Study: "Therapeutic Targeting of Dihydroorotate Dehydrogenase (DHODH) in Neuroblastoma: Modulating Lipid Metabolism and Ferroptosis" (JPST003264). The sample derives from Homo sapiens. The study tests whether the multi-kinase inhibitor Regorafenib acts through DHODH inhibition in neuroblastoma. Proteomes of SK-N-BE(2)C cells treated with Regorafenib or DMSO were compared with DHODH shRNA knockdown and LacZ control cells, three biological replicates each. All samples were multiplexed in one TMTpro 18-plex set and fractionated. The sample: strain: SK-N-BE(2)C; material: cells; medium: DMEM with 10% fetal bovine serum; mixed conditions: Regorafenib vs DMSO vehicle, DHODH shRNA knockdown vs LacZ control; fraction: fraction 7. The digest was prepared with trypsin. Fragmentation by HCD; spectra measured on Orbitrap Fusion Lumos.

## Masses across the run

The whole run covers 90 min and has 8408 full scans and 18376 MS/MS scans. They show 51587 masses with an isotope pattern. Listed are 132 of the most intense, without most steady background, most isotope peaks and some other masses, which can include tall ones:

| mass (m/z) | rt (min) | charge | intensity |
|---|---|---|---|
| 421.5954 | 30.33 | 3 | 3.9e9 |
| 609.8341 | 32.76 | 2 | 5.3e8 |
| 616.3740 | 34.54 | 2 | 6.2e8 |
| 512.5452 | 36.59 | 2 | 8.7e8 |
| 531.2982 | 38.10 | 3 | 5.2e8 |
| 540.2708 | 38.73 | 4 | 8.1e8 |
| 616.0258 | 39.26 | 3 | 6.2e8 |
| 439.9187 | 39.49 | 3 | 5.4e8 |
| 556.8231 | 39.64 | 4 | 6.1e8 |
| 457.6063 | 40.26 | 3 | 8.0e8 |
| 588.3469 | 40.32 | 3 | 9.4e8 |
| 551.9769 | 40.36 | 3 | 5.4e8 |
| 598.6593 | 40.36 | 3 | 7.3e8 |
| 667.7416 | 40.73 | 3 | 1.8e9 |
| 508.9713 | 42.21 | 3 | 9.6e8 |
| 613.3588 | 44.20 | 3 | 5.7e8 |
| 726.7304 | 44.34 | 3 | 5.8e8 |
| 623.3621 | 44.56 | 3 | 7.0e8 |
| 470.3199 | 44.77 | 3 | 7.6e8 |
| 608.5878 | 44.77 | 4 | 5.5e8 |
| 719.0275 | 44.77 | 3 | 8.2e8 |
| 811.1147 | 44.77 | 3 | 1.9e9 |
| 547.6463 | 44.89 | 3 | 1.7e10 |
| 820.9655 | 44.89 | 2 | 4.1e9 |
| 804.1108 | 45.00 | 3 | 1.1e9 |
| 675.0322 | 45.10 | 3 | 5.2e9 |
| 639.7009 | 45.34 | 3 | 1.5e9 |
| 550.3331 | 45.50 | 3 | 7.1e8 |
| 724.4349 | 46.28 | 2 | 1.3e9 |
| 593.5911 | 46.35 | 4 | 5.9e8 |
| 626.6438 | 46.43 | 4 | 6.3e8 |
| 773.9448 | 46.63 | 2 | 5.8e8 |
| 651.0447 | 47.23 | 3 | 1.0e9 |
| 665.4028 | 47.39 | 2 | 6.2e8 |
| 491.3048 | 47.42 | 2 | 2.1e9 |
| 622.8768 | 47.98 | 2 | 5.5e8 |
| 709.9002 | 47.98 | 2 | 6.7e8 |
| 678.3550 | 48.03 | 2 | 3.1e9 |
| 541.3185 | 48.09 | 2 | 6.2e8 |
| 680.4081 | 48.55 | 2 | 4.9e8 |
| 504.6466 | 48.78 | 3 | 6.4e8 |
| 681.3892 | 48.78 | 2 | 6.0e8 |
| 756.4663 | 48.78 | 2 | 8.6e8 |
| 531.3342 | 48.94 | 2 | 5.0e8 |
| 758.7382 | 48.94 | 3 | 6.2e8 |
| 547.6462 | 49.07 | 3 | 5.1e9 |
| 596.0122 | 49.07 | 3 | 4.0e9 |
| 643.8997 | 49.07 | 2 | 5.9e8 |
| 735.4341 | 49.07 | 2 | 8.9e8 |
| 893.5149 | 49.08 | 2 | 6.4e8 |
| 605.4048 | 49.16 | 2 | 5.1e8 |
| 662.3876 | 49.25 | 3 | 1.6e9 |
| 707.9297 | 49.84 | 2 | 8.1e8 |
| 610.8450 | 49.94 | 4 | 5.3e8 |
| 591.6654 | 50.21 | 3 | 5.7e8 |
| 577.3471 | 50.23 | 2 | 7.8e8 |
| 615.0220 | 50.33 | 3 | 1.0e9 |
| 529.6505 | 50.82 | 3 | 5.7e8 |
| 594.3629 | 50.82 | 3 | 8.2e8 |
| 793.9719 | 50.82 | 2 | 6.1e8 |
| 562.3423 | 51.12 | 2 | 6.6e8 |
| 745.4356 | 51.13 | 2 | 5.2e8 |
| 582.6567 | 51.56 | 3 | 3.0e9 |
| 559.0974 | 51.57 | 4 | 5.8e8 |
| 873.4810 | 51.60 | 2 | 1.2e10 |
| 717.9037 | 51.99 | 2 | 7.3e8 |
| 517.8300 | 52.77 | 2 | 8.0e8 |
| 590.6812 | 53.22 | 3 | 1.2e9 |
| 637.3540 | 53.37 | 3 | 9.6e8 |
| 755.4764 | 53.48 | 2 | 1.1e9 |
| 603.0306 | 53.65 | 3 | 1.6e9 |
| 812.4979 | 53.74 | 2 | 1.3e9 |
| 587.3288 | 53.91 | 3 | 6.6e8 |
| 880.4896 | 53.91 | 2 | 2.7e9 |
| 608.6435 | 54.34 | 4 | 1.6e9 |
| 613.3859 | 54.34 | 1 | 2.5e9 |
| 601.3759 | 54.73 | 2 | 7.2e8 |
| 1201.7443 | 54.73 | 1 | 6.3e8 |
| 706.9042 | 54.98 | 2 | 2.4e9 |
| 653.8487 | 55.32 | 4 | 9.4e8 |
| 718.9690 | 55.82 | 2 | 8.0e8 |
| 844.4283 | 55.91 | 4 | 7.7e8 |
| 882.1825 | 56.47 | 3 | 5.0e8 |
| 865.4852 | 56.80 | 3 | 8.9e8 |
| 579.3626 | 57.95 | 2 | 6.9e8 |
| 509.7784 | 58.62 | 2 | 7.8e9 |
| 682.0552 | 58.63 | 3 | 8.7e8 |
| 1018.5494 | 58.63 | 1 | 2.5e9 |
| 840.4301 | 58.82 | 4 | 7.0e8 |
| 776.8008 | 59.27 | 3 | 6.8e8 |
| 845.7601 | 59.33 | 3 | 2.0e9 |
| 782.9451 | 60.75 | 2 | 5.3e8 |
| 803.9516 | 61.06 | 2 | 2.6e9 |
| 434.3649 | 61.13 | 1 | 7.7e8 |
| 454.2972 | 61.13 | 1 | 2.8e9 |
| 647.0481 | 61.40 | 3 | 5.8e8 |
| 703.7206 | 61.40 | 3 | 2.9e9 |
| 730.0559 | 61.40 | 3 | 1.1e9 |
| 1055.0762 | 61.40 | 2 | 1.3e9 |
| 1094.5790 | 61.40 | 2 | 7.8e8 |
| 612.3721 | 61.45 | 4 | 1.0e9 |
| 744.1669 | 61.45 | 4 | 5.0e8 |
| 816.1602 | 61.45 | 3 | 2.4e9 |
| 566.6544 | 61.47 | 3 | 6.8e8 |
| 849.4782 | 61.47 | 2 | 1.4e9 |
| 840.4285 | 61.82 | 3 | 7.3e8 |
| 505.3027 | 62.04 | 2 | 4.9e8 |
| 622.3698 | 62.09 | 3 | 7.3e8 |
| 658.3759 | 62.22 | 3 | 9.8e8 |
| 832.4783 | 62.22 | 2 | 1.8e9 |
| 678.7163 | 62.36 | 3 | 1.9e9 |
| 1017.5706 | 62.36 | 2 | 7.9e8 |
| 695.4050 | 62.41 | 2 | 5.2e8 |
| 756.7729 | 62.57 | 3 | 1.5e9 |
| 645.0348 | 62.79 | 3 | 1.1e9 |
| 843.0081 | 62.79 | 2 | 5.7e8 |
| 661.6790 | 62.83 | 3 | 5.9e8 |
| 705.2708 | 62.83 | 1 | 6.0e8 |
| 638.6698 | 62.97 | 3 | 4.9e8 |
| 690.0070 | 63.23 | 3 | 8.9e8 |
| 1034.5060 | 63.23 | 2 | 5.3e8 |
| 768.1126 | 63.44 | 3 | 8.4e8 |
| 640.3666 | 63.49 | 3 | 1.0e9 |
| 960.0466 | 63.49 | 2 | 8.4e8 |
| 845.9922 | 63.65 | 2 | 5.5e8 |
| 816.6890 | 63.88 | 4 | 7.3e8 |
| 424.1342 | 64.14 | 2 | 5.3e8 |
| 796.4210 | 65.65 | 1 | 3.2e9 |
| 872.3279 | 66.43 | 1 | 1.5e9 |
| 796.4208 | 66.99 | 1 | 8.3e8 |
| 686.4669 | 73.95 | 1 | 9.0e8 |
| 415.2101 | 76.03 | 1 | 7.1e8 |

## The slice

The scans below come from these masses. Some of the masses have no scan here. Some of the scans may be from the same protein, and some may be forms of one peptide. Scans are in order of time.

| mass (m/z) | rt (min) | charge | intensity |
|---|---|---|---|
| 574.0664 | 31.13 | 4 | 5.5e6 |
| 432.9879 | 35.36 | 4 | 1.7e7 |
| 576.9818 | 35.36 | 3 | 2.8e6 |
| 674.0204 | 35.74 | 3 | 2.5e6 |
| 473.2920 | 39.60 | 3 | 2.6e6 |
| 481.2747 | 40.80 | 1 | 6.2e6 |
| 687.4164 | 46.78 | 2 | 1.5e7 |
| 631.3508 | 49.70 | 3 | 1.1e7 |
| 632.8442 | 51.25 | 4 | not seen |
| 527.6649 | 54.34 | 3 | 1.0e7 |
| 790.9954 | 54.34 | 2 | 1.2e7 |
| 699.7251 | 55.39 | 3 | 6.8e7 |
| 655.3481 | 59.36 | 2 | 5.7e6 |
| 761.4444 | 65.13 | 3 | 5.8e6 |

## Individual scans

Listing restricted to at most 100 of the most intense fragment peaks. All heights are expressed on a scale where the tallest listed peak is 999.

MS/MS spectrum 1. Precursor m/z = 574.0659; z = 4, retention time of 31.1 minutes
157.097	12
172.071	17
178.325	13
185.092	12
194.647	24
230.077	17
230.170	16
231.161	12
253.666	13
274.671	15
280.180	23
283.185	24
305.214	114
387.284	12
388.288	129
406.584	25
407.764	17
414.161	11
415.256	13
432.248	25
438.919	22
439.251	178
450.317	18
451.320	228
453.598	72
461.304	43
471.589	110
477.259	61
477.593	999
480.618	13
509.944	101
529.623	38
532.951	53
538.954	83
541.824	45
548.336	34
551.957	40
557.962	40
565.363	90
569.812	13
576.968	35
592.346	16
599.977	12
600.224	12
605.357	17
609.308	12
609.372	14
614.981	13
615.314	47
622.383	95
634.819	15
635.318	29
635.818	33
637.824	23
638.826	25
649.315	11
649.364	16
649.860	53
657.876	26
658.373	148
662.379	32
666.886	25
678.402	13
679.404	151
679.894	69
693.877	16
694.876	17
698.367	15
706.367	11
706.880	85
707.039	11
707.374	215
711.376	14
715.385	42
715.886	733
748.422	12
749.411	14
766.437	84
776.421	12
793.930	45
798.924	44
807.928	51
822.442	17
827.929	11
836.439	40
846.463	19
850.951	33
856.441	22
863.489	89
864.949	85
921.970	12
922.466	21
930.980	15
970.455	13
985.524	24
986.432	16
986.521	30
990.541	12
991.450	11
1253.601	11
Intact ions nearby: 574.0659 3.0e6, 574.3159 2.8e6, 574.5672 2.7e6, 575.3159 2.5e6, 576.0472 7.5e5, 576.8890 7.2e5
Peptide call: [TMTpro]-RITRPGNTDDPSGGNK[TMTpro] (confident)
What each peak is: int PS-CO = 157.097 | int GN = 172.071 | int PS = 185.092 | b1^2 = 231.161 | y2-NH3^2 = 274.671 | y2^2 = 283.185 | tag ion = 305.214 | b4-NH3^2 = 407.764 | y6^2 = 432.248 | b9^3 = 439.251 | y1 = 451.320 | b10^3 = 477.593 | b11^3 = 509.944 | b12^3 = 538.954 | b7-NH3^2 = 541.824 | y2-NH3 = 548.336 | b13^3 = 557.962 | y2 = 565.363 | p-NH3^4 = 569.812 | b14^3 = 576.968 | b8-NH3^2 = 592.346 | int PGNTDD = 600.224 | y3-NH3 = 605.357 | b15^3 = 614.981 | y3 = 622.383 | b9-H2O^2 = 649.364 | b9-NH3^2 = 649.860 | b9^2 = 658.373 | y4-NH3 = 662.379 | y4 = 679.404 | b10-H2O^2 = 706.880 | b10-NH3^2 = 707.374 | b10^2 = 715.886 | y5-H2O = 748.422 | y5-NH3 = 749.411 | y5 = 766.437 | b12-H2O^2 = 798.924 | b12^2 = 807.928 | b13-NH3^2 = 827.929 | b13^2 = 836.439 | y6-NH3 = 846.463 | b14-NH3^2 = 856.441 | y6 = 863.489 | b14^2 = 864.949 | b15^2 = 921.970 | b15^2 isotope = 922.466

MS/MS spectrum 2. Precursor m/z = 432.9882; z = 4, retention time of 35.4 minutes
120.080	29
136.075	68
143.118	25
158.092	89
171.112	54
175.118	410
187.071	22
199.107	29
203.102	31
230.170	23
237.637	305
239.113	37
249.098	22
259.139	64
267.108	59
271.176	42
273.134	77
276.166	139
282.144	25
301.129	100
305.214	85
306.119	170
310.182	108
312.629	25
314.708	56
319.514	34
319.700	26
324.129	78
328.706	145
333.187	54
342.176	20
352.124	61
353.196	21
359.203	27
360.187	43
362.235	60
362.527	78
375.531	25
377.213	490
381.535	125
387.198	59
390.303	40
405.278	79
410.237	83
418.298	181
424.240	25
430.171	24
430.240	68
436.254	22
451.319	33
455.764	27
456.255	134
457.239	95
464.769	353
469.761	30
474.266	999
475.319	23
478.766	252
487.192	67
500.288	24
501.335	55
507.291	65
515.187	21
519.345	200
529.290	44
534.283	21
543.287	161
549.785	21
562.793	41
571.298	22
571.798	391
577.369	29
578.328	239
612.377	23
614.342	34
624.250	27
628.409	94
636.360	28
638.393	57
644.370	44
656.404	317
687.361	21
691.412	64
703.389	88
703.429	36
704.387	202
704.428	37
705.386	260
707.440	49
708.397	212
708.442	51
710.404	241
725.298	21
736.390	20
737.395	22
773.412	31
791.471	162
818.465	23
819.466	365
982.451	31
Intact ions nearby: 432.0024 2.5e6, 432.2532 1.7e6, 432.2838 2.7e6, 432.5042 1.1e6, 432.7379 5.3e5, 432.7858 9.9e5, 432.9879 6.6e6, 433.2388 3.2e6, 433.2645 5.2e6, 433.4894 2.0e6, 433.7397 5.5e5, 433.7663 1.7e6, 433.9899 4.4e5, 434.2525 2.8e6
Peptide call: [TMTpro]-LTHYHEGLPTTR (confident)
What each peak is: imm. Y = 136.075 | int GL-CO = 143.118 | y1-NH3 = 158.092 | int GL = 171.112 | y1 = 175.118 | int EG = 187.071 | int PT = 199.107 | int TT = 203.102 | y4^2 = 237.637 | int TH = 239.113 | int HE-H2O = 249.098 | y2-NH3 = 259.139 | int HE = 267.108 | int HY-CO = 273.134 | y2 = 276.166 | int HY = 301.129 | tag ion = 305.214 | int HEG-H2O = 306.119 | b5^3 = 319.514 | b3-H2O^2 = 319.700 | int HEG = 324.129 | b3^2 = 328.706 | y3-H2O = 359.203 | y3-NH3 = 360.187 | b6^3 = 362.527 | y3 = 377.213 | b7^3 = 381.535 | a1 = 390.303 | b4^2 = 410.237 | b1 = 418.298 | int YHE = 430.171 | y4-H2O = 456.255 | y4-NH3 = 457.239 | b5-H2O^2 = 469.761 | y4 = 474.266 | b5^2 = 478.766 | int YHEG = 487.192 | b2-H2O = 501.335 | b2 = 519.345 | b6-H2O^2 = 534.283 | b6^2 = 543.287 | b7-H2O^2 = 562.793 | b7^2 = 571.798 | a3 = 628.409 | b3-H2O = 638.393 | y6 = 644.370 | b3 = 656.404 | y7 = 773.412 | a4 = 791.471 | b4 = 819.466

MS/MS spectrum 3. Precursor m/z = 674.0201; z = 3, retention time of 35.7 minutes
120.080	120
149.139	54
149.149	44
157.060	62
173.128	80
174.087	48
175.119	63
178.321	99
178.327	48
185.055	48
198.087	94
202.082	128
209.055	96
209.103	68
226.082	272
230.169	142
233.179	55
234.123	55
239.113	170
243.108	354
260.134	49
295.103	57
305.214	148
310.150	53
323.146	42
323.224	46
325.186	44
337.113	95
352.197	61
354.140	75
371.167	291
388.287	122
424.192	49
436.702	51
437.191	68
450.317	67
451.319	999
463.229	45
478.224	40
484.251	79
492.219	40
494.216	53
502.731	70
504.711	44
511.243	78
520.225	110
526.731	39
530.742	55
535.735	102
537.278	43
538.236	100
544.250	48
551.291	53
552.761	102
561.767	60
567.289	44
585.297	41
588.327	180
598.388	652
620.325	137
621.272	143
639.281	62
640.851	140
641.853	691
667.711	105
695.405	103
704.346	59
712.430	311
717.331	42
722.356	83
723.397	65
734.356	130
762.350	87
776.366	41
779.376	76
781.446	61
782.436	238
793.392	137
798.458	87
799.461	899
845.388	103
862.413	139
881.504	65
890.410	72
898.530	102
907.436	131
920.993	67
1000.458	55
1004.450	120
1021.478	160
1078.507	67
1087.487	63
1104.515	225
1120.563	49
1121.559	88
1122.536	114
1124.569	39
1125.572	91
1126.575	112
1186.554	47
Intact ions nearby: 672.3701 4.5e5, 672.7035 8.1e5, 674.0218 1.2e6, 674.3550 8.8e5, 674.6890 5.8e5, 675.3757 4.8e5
Peptide call: NQQITHANNTVSNFK[TMTpro] (confident)
What each peak is: imm. F = 120.080 | int SN-CO = 174.087 | int SN = 202.082 | int HA = 209.103 | b2-NH3 = 226.082 | int TH = 239.113 | b2 = 243.108 | tag ion = 305.214 | int THA = 310.150 | int HAN = 323.146 | int ITH = 352.197 | b3-NH3 = 354.140 | b3 = 371.167 | int THAN = 424.192 | int HANN = 437.191 | y1 = 451.319 | b4 = 484.251 | b9-NH3^2 = 502.731 | b9^2 = 511.243 | b10-H2O^2 = 552.761 | b10^2 = 561.767 | b5-H2O = 567.289 | b5 = 585.297 | y2 = 598.388 | y9-H2O^2 = 640.851 | y3-NH3 = 695.405 | b6-H2O = 704.346 | y3 = 712.430 | b6 = 722.356 | b7-NH3 = 776.366 | y4-H2O = 781.446 | y4-NH3 = 782.436 | b7 = 793.392 | y4 = 799.461 | y5-NH3 = 881.504 | b8-NH3 = 890.410 | y5 = 898.530 | b8 = 907.436 | b9-NH3 = 1004.450 | b9 = 1021.478 | b10-H2O = 1104.515 | b10 = 1122.536

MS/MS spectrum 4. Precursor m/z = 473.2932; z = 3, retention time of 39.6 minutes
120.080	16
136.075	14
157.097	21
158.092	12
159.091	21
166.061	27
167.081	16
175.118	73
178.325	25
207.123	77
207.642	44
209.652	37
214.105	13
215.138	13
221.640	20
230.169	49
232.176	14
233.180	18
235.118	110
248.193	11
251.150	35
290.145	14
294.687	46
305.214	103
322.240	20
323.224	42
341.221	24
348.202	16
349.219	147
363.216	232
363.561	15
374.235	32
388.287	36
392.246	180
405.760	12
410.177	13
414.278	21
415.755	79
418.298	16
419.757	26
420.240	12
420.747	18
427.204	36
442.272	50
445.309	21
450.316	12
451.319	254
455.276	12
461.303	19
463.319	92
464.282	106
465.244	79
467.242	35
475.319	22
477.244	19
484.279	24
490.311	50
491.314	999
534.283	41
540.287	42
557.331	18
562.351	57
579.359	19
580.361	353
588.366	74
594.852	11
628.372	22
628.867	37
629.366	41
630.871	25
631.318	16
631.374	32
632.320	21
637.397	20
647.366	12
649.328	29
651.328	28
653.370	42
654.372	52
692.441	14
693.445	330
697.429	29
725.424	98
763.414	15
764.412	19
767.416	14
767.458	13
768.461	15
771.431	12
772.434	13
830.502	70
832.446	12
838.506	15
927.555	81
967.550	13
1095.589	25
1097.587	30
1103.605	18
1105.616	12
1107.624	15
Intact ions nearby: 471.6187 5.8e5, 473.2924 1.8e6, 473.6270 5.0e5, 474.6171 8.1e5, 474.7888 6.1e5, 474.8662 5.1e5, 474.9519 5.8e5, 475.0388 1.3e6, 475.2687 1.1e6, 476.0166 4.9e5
Peptide call: [TMTpro]-SVPHLQ[Deamidated]K[TMTpro] (confident)
What each peak is: int PH-CO = 207.123 | int PH = 235.118 | int HL = 251.150 | tag ion = 305.214 | int PHL = 348.202 | b4^2 = 363.216 | b1 = 392.246 | y4^2 = 415.755 | b5^2 = 419.757 | y1 = 451.319 | a2 = 463.319 | y5^2 = 464.282 | int PHLQ[Deamidated] = 477.244 | b6^2 = 484.279 | b2 = 491.314 | y2-H2O = 562.351 | y2 = 580.361 | b3 = 588.366 | y3 = 693.445 | a4 = 697.429 | b4 = 725.424 | y4 = 830.502 | b5 = 838.506 | y5 = 927.555 | b6 = 967.550

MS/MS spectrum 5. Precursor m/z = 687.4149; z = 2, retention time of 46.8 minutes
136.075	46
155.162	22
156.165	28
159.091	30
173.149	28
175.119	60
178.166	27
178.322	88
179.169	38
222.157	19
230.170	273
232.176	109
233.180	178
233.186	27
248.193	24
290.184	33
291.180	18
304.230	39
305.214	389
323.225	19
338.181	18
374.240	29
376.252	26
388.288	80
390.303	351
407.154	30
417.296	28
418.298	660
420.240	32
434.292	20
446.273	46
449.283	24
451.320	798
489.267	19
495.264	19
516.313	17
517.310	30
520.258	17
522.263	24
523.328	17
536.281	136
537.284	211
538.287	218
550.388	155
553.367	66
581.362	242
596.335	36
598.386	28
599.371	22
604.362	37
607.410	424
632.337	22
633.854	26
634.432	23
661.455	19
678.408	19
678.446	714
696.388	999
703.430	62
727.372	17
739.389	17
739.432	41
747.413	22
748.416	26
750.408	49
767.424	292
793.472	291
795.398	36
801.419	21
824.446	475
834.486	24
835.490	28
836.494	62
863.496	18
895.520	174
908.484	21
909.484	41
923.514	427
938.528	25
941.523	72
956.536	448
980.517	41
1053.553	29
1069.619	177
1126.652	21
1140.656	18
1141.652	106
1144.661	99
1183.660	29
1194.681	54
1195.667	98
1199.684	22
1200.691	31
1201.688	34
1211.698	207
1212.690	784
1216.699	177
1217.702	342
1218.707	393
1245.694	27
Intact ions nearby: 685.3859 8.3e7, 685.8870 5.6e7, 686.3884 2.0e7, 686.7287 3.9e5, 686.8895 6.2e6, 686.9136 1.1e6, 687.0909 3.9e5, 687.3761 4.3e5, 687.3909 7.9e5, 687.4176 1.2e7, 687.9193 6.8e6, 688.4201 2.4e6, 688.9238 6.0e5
Peptide call: [TMTpro]-LYDAGVK[TMTpro] (confident)
What each peak is: imm. Y = 136.075 | tag ion = 305.214 | a1 = 390.303 | int YDAG = 407.154 | b1 = 418.298 | y1-NH3 = 434.292 | y1 = 451.320 | y2 = 550.388 | a2 = 553.367 | b2 = 581.362 | y3 = 607.410 | p-H2O^2 = 678.408 | y4 = 678.446 | b3 = 696.388 | a4 = 739.432 | b4 = 767.424 | y5 = 793.472 | b5 = 824.446 | a6 = 895.520 | b6 = 923.514 | y6-H2O = 938.528 | y6 = 956.536

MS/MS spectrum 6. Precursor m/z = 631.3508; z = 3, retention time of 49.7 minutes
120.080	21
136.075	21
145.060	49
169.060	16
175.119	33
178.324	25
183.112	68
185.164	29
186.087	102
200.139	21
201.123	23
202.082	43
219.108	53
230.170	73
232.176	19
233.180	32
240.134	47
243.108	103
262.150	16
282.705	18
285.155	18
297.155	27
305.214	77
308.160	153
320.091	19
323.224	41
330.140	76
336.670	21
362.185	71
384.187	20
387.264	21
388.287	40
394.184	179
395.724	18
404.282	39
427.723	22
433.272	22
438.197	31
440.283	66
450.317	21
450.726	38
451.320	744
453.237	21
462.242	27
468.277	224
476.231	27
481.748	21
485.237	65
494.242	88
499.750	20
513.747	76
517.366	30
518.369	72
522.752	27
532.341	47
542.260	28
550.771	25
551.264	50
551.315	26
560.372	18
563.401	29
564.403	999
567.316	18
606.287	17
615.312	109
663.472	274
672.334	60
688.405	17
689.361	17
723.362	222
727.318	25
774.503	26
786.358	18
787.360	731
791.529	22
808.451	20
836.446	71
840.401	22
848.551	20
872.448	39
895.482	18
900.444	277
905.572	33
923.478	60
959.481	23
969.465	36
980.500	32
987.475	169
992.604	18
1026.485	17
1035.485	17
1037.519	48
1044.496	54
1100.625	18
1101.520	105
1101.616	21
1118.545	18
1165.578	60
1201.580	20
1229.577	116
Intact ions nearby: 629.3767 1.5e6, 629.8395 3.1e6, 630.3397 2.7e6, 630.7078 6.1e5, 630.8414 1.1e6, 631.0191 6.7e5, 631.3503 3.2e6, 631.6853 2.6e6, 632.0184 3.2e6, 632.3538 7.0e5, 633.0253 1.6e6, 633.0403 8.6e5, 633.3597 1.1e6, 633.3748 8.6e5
Peptide call: [TMTpro]-YM[Oxidation]GDLSGGQVLK[TMTpro] (confident)
What each peak is: imm. Y = 136.075 | int SG = 145.060 | int LS-H2O = 183.112 | int GQ = 186.087 | int LS = 201.123 | int SGG = 202.082 | int GGQ = 243.108 | y2^2 = 282.705 | int GQV = 285.155 | tag ion = 305.214 | int M[Oxidation]GD = 320.091 | int SGGQ = 330.140 | a1 = 440.283 | y1 = 451.320 | b1 = 468.277 | b2-CH4SO = 551.315 | y2 = 564.403 | b2 = 615.312 | y3 = 663.472 | b3 = 672.334 | b4-CH4SO = 723.362 | y4-NH3 = 774.503 | b4 = 787.360 | y4 = 791.529 | b5-CH4SO = 836.446 | y5 = 848.551 | a5 = 872.448 | b5 = 900.444 | y6 = 905.572 | b6-CH4SO = 923.478 | a6 = 959.481 | b6-H2O = 969.465 | b7-CH4SO = 980.500 | b6 = 987.475 | y7 = 992.604 | b7-H2O = 1026.485 | b8-CH4SO = 1037.519 | b7 = 1044.496 | b8 = 1101.520 | b9-CH4SO = 1165.578 | a9 = 1201.580 | b9 = 1229.577

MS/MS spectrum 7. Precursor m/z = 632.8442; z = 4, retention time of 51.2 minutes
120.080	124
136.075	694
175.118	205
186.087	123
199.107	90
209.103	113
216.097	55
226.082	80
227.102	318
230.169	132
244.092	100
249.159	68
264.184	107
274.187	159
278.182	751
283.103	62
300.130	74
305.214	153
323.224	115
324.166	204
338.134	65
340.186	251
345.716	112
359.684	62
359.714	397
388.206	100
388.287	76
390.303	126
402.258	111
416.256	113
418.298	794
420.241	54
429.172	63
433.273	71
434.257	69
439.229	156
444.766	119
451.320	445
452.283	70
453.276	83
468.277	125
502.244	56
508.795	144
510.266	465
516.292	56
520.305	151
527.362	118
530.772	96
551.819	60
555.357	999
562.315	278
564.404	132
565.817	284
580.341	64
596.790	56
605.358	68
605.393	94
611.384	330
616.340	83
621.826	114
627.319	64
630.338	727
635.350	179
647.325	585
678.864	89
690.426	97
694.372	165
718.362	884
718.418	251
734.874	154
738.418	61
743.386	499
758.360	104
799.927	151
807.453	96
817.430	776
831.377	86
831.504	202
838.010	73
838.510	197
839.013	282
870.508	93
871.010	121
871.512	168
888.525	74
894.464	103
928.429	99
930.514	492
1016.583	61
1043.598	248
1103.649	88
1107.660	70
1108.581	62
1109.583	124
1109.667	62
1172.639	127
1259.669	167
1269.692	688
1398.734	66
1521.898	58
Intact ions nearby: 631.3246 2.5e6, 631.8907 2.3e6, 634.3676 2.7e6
Peptide call: [TMTpro]-IHYIGQNEPELLVAHAYTR (confident)
What each peak is: imm. Y = 136.075 | y1 = 175.118 | int GQ = 186.087 | int EP-CO = 199.107 | int AH = 209.103 | int NE-CO = 216.097 | int NE-H2O = 226.082 | int EP = 227.102 | int NE = 244.092 | b2^2 = 278.182 | int GQN = 300.130 | tag ion = 305.214 | y5^2 = 324.166 | int PEL = 340.186 | y6^2 = 359.684 | b3^2 = 359.714 | a1 = 390.303 | b4^2 = 416.256 | b1 = 418.298 | int GQNE = 429.172 | y3 = 439.229 | b5^2 = 444.766 | b6^2 = 508.795 | y4 = 510.266 | a2 = 527.362 | b2 = 555.357 | b7^2 = 565.817 | b8-NH3^2 = 621.826 | b8^2 = 630.338 | y11^2 = 635.350 | y5 = 647.325 | b9^2 = 678.864 | a3 = 690.426 | y6 = 718.362 | b3 = 718.418 | b10-NH3^2 = 734.874 | b10^2 = 743.386 | b11^2 = 799.927 | y7 = 817.430 | b4 = 831.504 | b5-H2O = 870.508 | b5 = 888.525 | y8 = 930.514 | b6 = 1016.583 | y9 = 1043.598 | y10 = 1172.639 | b8 = 1259.669 | y11 = 1269.692 | y12 = 1398.734

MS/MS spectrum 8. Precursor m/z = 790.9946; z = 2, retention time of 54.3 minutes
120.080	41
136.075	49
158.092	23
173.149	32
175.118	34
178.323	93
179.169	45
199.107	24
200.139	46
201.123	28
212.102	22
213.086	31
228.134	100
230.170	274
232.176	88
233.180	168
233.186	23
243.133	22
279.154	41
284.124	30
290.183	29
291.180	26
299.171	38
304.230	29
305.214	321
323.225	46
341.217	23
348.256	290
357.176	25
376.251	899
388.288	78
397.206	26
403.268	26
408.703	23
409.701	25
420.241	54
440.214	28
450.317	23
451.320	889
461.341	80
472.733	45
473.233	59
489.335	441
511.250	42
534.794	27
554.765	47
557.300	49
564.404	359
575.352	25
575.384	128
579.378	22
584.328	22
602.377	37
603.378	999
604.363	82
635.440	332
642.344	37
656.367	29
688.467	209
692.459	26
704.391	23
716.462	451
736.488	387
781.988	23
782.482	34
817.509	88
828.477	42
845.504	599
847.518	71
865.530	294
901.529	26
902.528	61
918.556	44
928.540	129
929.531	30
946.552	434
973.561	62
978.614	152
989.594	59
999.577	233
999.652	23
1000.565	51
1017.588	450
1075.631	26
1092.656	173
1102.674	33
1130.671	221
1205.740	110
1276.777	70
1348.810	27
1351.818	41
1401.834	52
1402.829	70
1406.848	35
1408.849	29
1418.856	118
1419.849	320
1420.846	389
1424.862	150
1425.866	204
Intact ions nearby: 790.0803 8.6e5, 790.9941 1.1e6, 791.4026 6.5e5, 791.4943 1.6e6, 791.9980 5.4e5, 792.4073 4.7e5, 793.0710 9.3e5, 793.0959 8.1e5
Peptide call: [TMTpro]-ALNIETAIK[TMTpro] (confident)
What each peak is: int LN-CO = 200.139 | int LN = 228.134 | int IE = 243.133 | tag ion = 305.214 | int LNI = 341.217 | a1 = 348.256 | int NIE = 357.176 | b1 = 376.251 | y1 = 451.320 | a2 = 461.341 | b2 = 489.335 | y2 = 564.404 | a3 = 575.384 | b3 = 603.378 | y3 = 635.440 | a4 = 688.467 | b4 = 716.462 | y4 = 736.488 | p-H2O^2 = 781.988 | p-NH3^2 = 782.482 | a5 = 817.509 | b5-NH3 = 828.477 | b5 = 845.504 | y5-H2O = 847.518 | y5 = 865.530 | a6 = 918.556 | b6-H2O = 928.540 | b6-NH3 = 929.531 | b6 = 946.552 | y6 = 978.614 | a7 = 989.594 | b7-H2O = 999.577 | b7-NH3 = 1000.565 | b7 = 1017.588 | y7-NH3 = 1075.631 | y7 = 1092.656 | a8 = 1102.674 | b8 = 1130.671 | y8 = 1205.740

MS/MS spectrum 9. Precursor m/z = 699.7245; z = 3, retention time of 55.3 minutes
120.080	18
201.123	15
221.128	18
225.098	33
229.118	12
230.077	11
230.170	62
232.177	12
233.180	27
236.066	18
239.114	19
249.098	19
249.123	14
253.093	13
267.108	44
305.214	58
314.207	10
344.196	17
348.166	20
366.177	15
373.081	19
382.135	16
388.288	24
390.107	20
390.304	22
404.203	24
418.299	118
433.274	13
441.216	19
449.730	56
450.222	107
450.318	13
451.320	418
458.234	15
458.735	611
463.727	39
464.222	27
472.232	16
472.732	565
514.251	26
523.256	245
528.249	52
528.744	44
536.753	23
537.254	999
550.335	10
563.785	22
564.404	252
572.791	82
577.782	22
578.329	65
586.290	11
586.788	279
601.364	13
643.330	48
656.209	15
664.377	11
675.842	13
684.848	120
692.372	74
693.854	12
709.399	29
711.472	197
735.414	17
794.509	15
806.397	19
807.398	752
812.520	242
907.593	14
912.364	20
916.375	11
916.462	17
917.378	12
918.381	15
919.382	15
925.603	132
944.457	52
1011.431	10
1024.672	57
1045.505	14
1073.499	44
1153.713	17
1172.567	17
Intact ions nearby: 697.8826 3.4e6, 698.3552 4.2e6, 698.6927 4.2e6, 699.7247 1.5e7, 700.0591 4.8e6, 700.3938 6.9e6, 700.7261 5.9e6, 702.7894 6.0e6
Peptide call: [TMTpro]-LC[Carbamidomethyl]NDHEVLTFIK[TMTpro] (confident)
What each peak is: imm. F = 120.080 | int EV-CO = 201.123 | int TF-CO = 221.128 | int DH-CO = 225.098 | int EV = 229.118 | int ND = 230.077 | int HE-CO = 239.114 | int HE-H2O = 249.098 | int TF = 249.123 | int DH = 253.093 | int HE = 267.108 | tag ion = 305.214 | int VLT = 314.207 | int HEV-H2O = 348.166 | int HEV = 366.177 | int DHE = 382.135 | int C[Carbamidomethyl]ND = 390.107 | a1 = 390.304 | b1 = 418.299 | y1 = 451.320 | b5-H2O^2 = 463.727 | b5-NH3^2 = 464.222 | b5^2 = 472.732 | b6-H2O^2 = 528.249 | b6-NH3^2 = 528.744 | b6^2 = 537.254 | a2 = 550.335 | y2 = 564.404 | b7-H2O^2 = 577.782 | b2 = 578.329 | b7^2 = 586.788 | b8^2 = 643.330 | a3 = 664.377 | b9-H2O^2 = 684.848 | b3 = 692.372 | b9^2 = 693.854 | y3 = 711.472 | y4-H2O = 794.509 | b4 = 807.398 | y4 = 812.520 | y5-H2O = 907.593 | a5 = 916.462 | y5 = 925.603 | b5 = 944.457 | y6 = 1024.672 | a6 = 1045.505 | b6 = 1073.499 | y7 = 1153.713 | b7 = 1172.567

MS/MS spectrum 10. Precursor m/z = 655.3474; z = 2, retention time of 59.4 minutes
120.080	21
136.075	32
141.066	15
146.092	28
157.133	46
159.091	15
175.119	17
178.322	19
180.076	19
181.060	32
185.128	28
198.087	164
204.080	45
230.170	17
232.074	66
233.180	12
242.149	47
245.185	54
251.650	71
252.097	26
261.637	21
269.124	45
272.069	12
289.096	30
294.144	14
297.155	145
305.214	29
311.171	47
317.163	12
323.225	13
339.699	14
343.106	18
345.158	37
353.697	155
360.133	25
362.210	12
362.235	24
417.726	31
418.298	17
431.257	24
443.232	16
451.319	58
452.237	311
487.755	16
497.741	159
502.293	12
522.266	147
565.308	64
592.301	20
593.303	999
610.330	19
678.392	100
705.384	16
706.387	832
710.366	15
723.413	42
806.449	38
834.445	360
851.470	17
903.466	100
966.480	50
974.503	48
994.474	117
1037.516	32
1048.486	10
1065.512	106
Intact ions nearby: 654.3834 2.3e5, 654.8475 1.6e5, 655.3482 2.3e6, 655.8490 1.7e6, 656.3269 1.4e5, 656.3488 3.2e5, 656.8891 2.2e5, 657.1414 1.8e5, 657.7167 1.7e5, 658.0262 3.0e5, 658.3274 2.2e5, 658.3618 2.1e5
Peptide call: [TMTpro]-GC[Carbamidomethyl]ALQC[Carbamidomethyl]AIL (confident)
What each peak is: int AL-CO = 157.133 | int AL = 185.128 | int C[Carbamidomethyl]A-CO = 204.080 | int C[Carbamidomethyl]A = 232.074 | int LQ = 242.149 | y2 = 245.185 | int QC[Carbamidomethyl] = 289.096 | tag ion = 305.214 | int C[Carbamidomethyl]AL = 345.158 | int QC[Carbamidomethyl]A = 360.133 | b1 = 362.235 | b2 = 522.266 | a3 = 565.308 | b3 = 593.303 | a4 = 678.392 | b4 = 706.387 | a5 = 806.449 | b5 = 834.445 | a6 = 966.480 | b6 = 994.474 | a7 = 1037.516 | b7-NH3 = 1048.486 | b7 = 1065.512

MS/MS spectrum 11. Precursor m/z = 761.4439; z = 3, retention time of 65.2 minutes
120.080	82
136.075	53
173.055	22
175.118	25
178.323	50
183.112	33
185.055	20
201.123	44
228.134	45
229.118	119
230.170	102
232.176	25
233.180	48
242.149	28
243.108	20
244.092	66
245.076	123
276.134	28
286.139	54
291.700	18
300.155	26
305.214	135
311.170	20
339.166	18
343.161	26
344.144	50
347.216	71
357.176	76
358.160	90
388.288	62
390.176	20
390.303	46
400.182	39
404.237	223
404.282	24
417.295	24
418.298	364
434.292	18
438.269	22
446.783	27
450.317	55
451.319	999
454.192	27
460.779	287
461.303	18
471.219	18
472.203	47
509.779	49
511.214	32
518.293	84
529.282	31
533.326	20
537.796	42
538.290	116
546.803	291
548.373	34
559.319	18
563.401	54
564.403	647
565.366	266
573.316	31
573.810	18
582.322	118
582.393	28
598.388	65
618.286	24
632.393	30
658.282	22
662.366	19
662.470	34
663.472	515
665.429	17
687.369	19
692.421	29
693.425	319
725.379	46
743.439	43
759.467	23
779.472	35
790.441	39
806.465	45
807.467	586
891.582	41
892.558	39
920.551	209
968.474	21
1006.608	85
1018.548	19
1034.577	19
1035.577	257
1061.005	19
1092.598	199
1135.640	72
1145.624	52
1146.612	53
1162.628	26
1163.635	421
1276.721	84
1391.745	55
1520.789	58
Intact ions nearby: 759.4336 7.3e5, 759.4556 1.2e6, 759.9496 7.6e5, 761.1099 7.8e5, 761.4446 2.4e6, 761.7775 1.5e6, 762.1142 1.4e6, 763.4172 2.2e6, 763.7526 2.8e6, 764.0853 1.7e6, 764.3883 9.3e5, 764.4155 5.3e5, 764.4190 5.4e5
Peptide call: [TMTpro]-IFQNLDGALDEVVLK[TMTpro] (confident)
What each peak is: imm. F = 120.080 | int DG = 173.055 | int LD-CO = 201.123 | int NL = 228.134 | int LD = 229.118 | int GAL = 242.149 | int QN = 243.108 | int DGA = 244.092 | int DE = 245.076 | int FQ = 276.134 | int LDG = 286.139 | int ALD = 300.155 | tag ion = 305.214 | int NLD = 343.161 | int DEV = 344.144 | int LDGA = 357.176 | int LDE = 358.160 | int FQN = 390.176 | a1 = 390.303 | int NLDG = 400.182 | b1 = 418.298 | y1-NH3 = 434.292 | y1 = 451.319 | int QNLD = 471.219 | y2 = 564.403 | b2 = 565.366 | y3 = 663.472 | a3 = 665.429 | b3 = 693.425 | a4 = 779.472 | b4-NH3 = 790.441 | b4 = 807.467 | y5 = 891.582 | a5 = 892.558 | b5 = 920.551 | y6 = 1006.608 | b6-NH3 = 1018.548 | b6 = 1035.577 | b7 = 1092.598 | a8 = 1135.640 | b8-H2O = 1145.624 | b8-NH3 = 1146.612 | b8 = 1163.635 | b9 = 1276.721 | b10 = 1391.745 | b11 = 1520.789

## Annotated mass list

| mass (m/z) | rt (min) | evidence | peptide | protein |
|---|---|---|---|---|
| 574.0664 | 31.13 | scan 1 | [TMTpro]-RITRPGNTDDPSGGNK[TMTpro] | HNRNPLL |
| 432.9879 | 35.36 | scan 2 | [TMTpro]-LTHYHEGLPTTR | PLOD1 |
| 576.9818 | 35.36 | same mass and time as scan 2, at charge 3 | [TMTpro]-LTHYHEGLPTTR | PLOD1 |
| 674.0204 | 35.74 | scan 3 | NQQITHANNTVSNFK[TMTpro] | HSPH1 |
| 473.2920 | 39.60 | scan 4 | [TMTpro]-SVPHLQ[Deamidated]K[TMTpro] | ANXA2 (or a close relative) |
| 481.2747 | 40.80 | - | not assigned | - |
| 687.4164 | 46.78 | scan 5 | [TMTpro]-LYDAGVK[TMTpro] | ANXA2 (or a close relative) |
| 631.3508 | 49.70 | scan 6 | [TMTpro]-YM[Oxidation]GDLSGGQVLK[TMTpro] | HMOX2 |
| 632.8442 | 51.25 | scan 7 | [TMTpro]-IHYIGQNEPELLVAHAYTR | HMOX2 |
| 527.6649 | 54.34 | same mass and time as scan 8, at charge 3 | [TMTpro]-ALNIETAIK[TMTpro] | ANXA2 (or a close relative) |
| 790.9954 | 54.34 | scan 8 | [TMTpro]-ALNIETAIK[TMTpro] | ANXA2 (or a close relative) |
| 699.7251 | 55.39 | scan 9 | [TMTpro]-LC[Carbamidomethyl]NDHEVLTFIK[TMTpro] | HNRNPLL |
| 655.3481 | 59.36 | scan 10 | [TMTpro]-GC[Carbamidomethyl]ALQC[Carbamidomethyl]AIL | HSPH1 (or a close relative) |
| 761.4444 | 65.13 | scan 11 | [TMTpro]-IFQNLDGALDEVVLK[TMTpro] | PLOD1 |

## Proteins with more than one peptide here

- Scans 1 and 9: 2 peptides of Heterogeneous nuclear ribonucleoprotein L-like (HNRNPLL, Q8WVV9). These scans cover residues 152-167 and 473-484 of its 542 residues.
- Scans 2 and 11: 2 peptides of Procollagen-lysine,2-oxoglutarate 5-dioxygenase 1 (PLOD1, Q02809). These scans cover residues 206-220 and 704-715 of its 727 residues.
- Scans 3 and 10: 2 peptides of Heat shock protein 105 kDa (HSPH1, Q92598). These scans cover residues 54-68 and 375-383 of its 858 residues. 1 of the peptides could also come from a close relative.
- Scans 4, 5 and 8: 3 peptides of Annexin A2 (ANXA2, P07355). These scans cover residues 39-47, 198-204 and 221-227 of its 339 residues. Each could also come from a close relative.
- Scans 6 and 7: 2 peptides of Heme oxygenase 2 (HMOX2, P30519). These scans cover residues 138-168 of its 316 residues.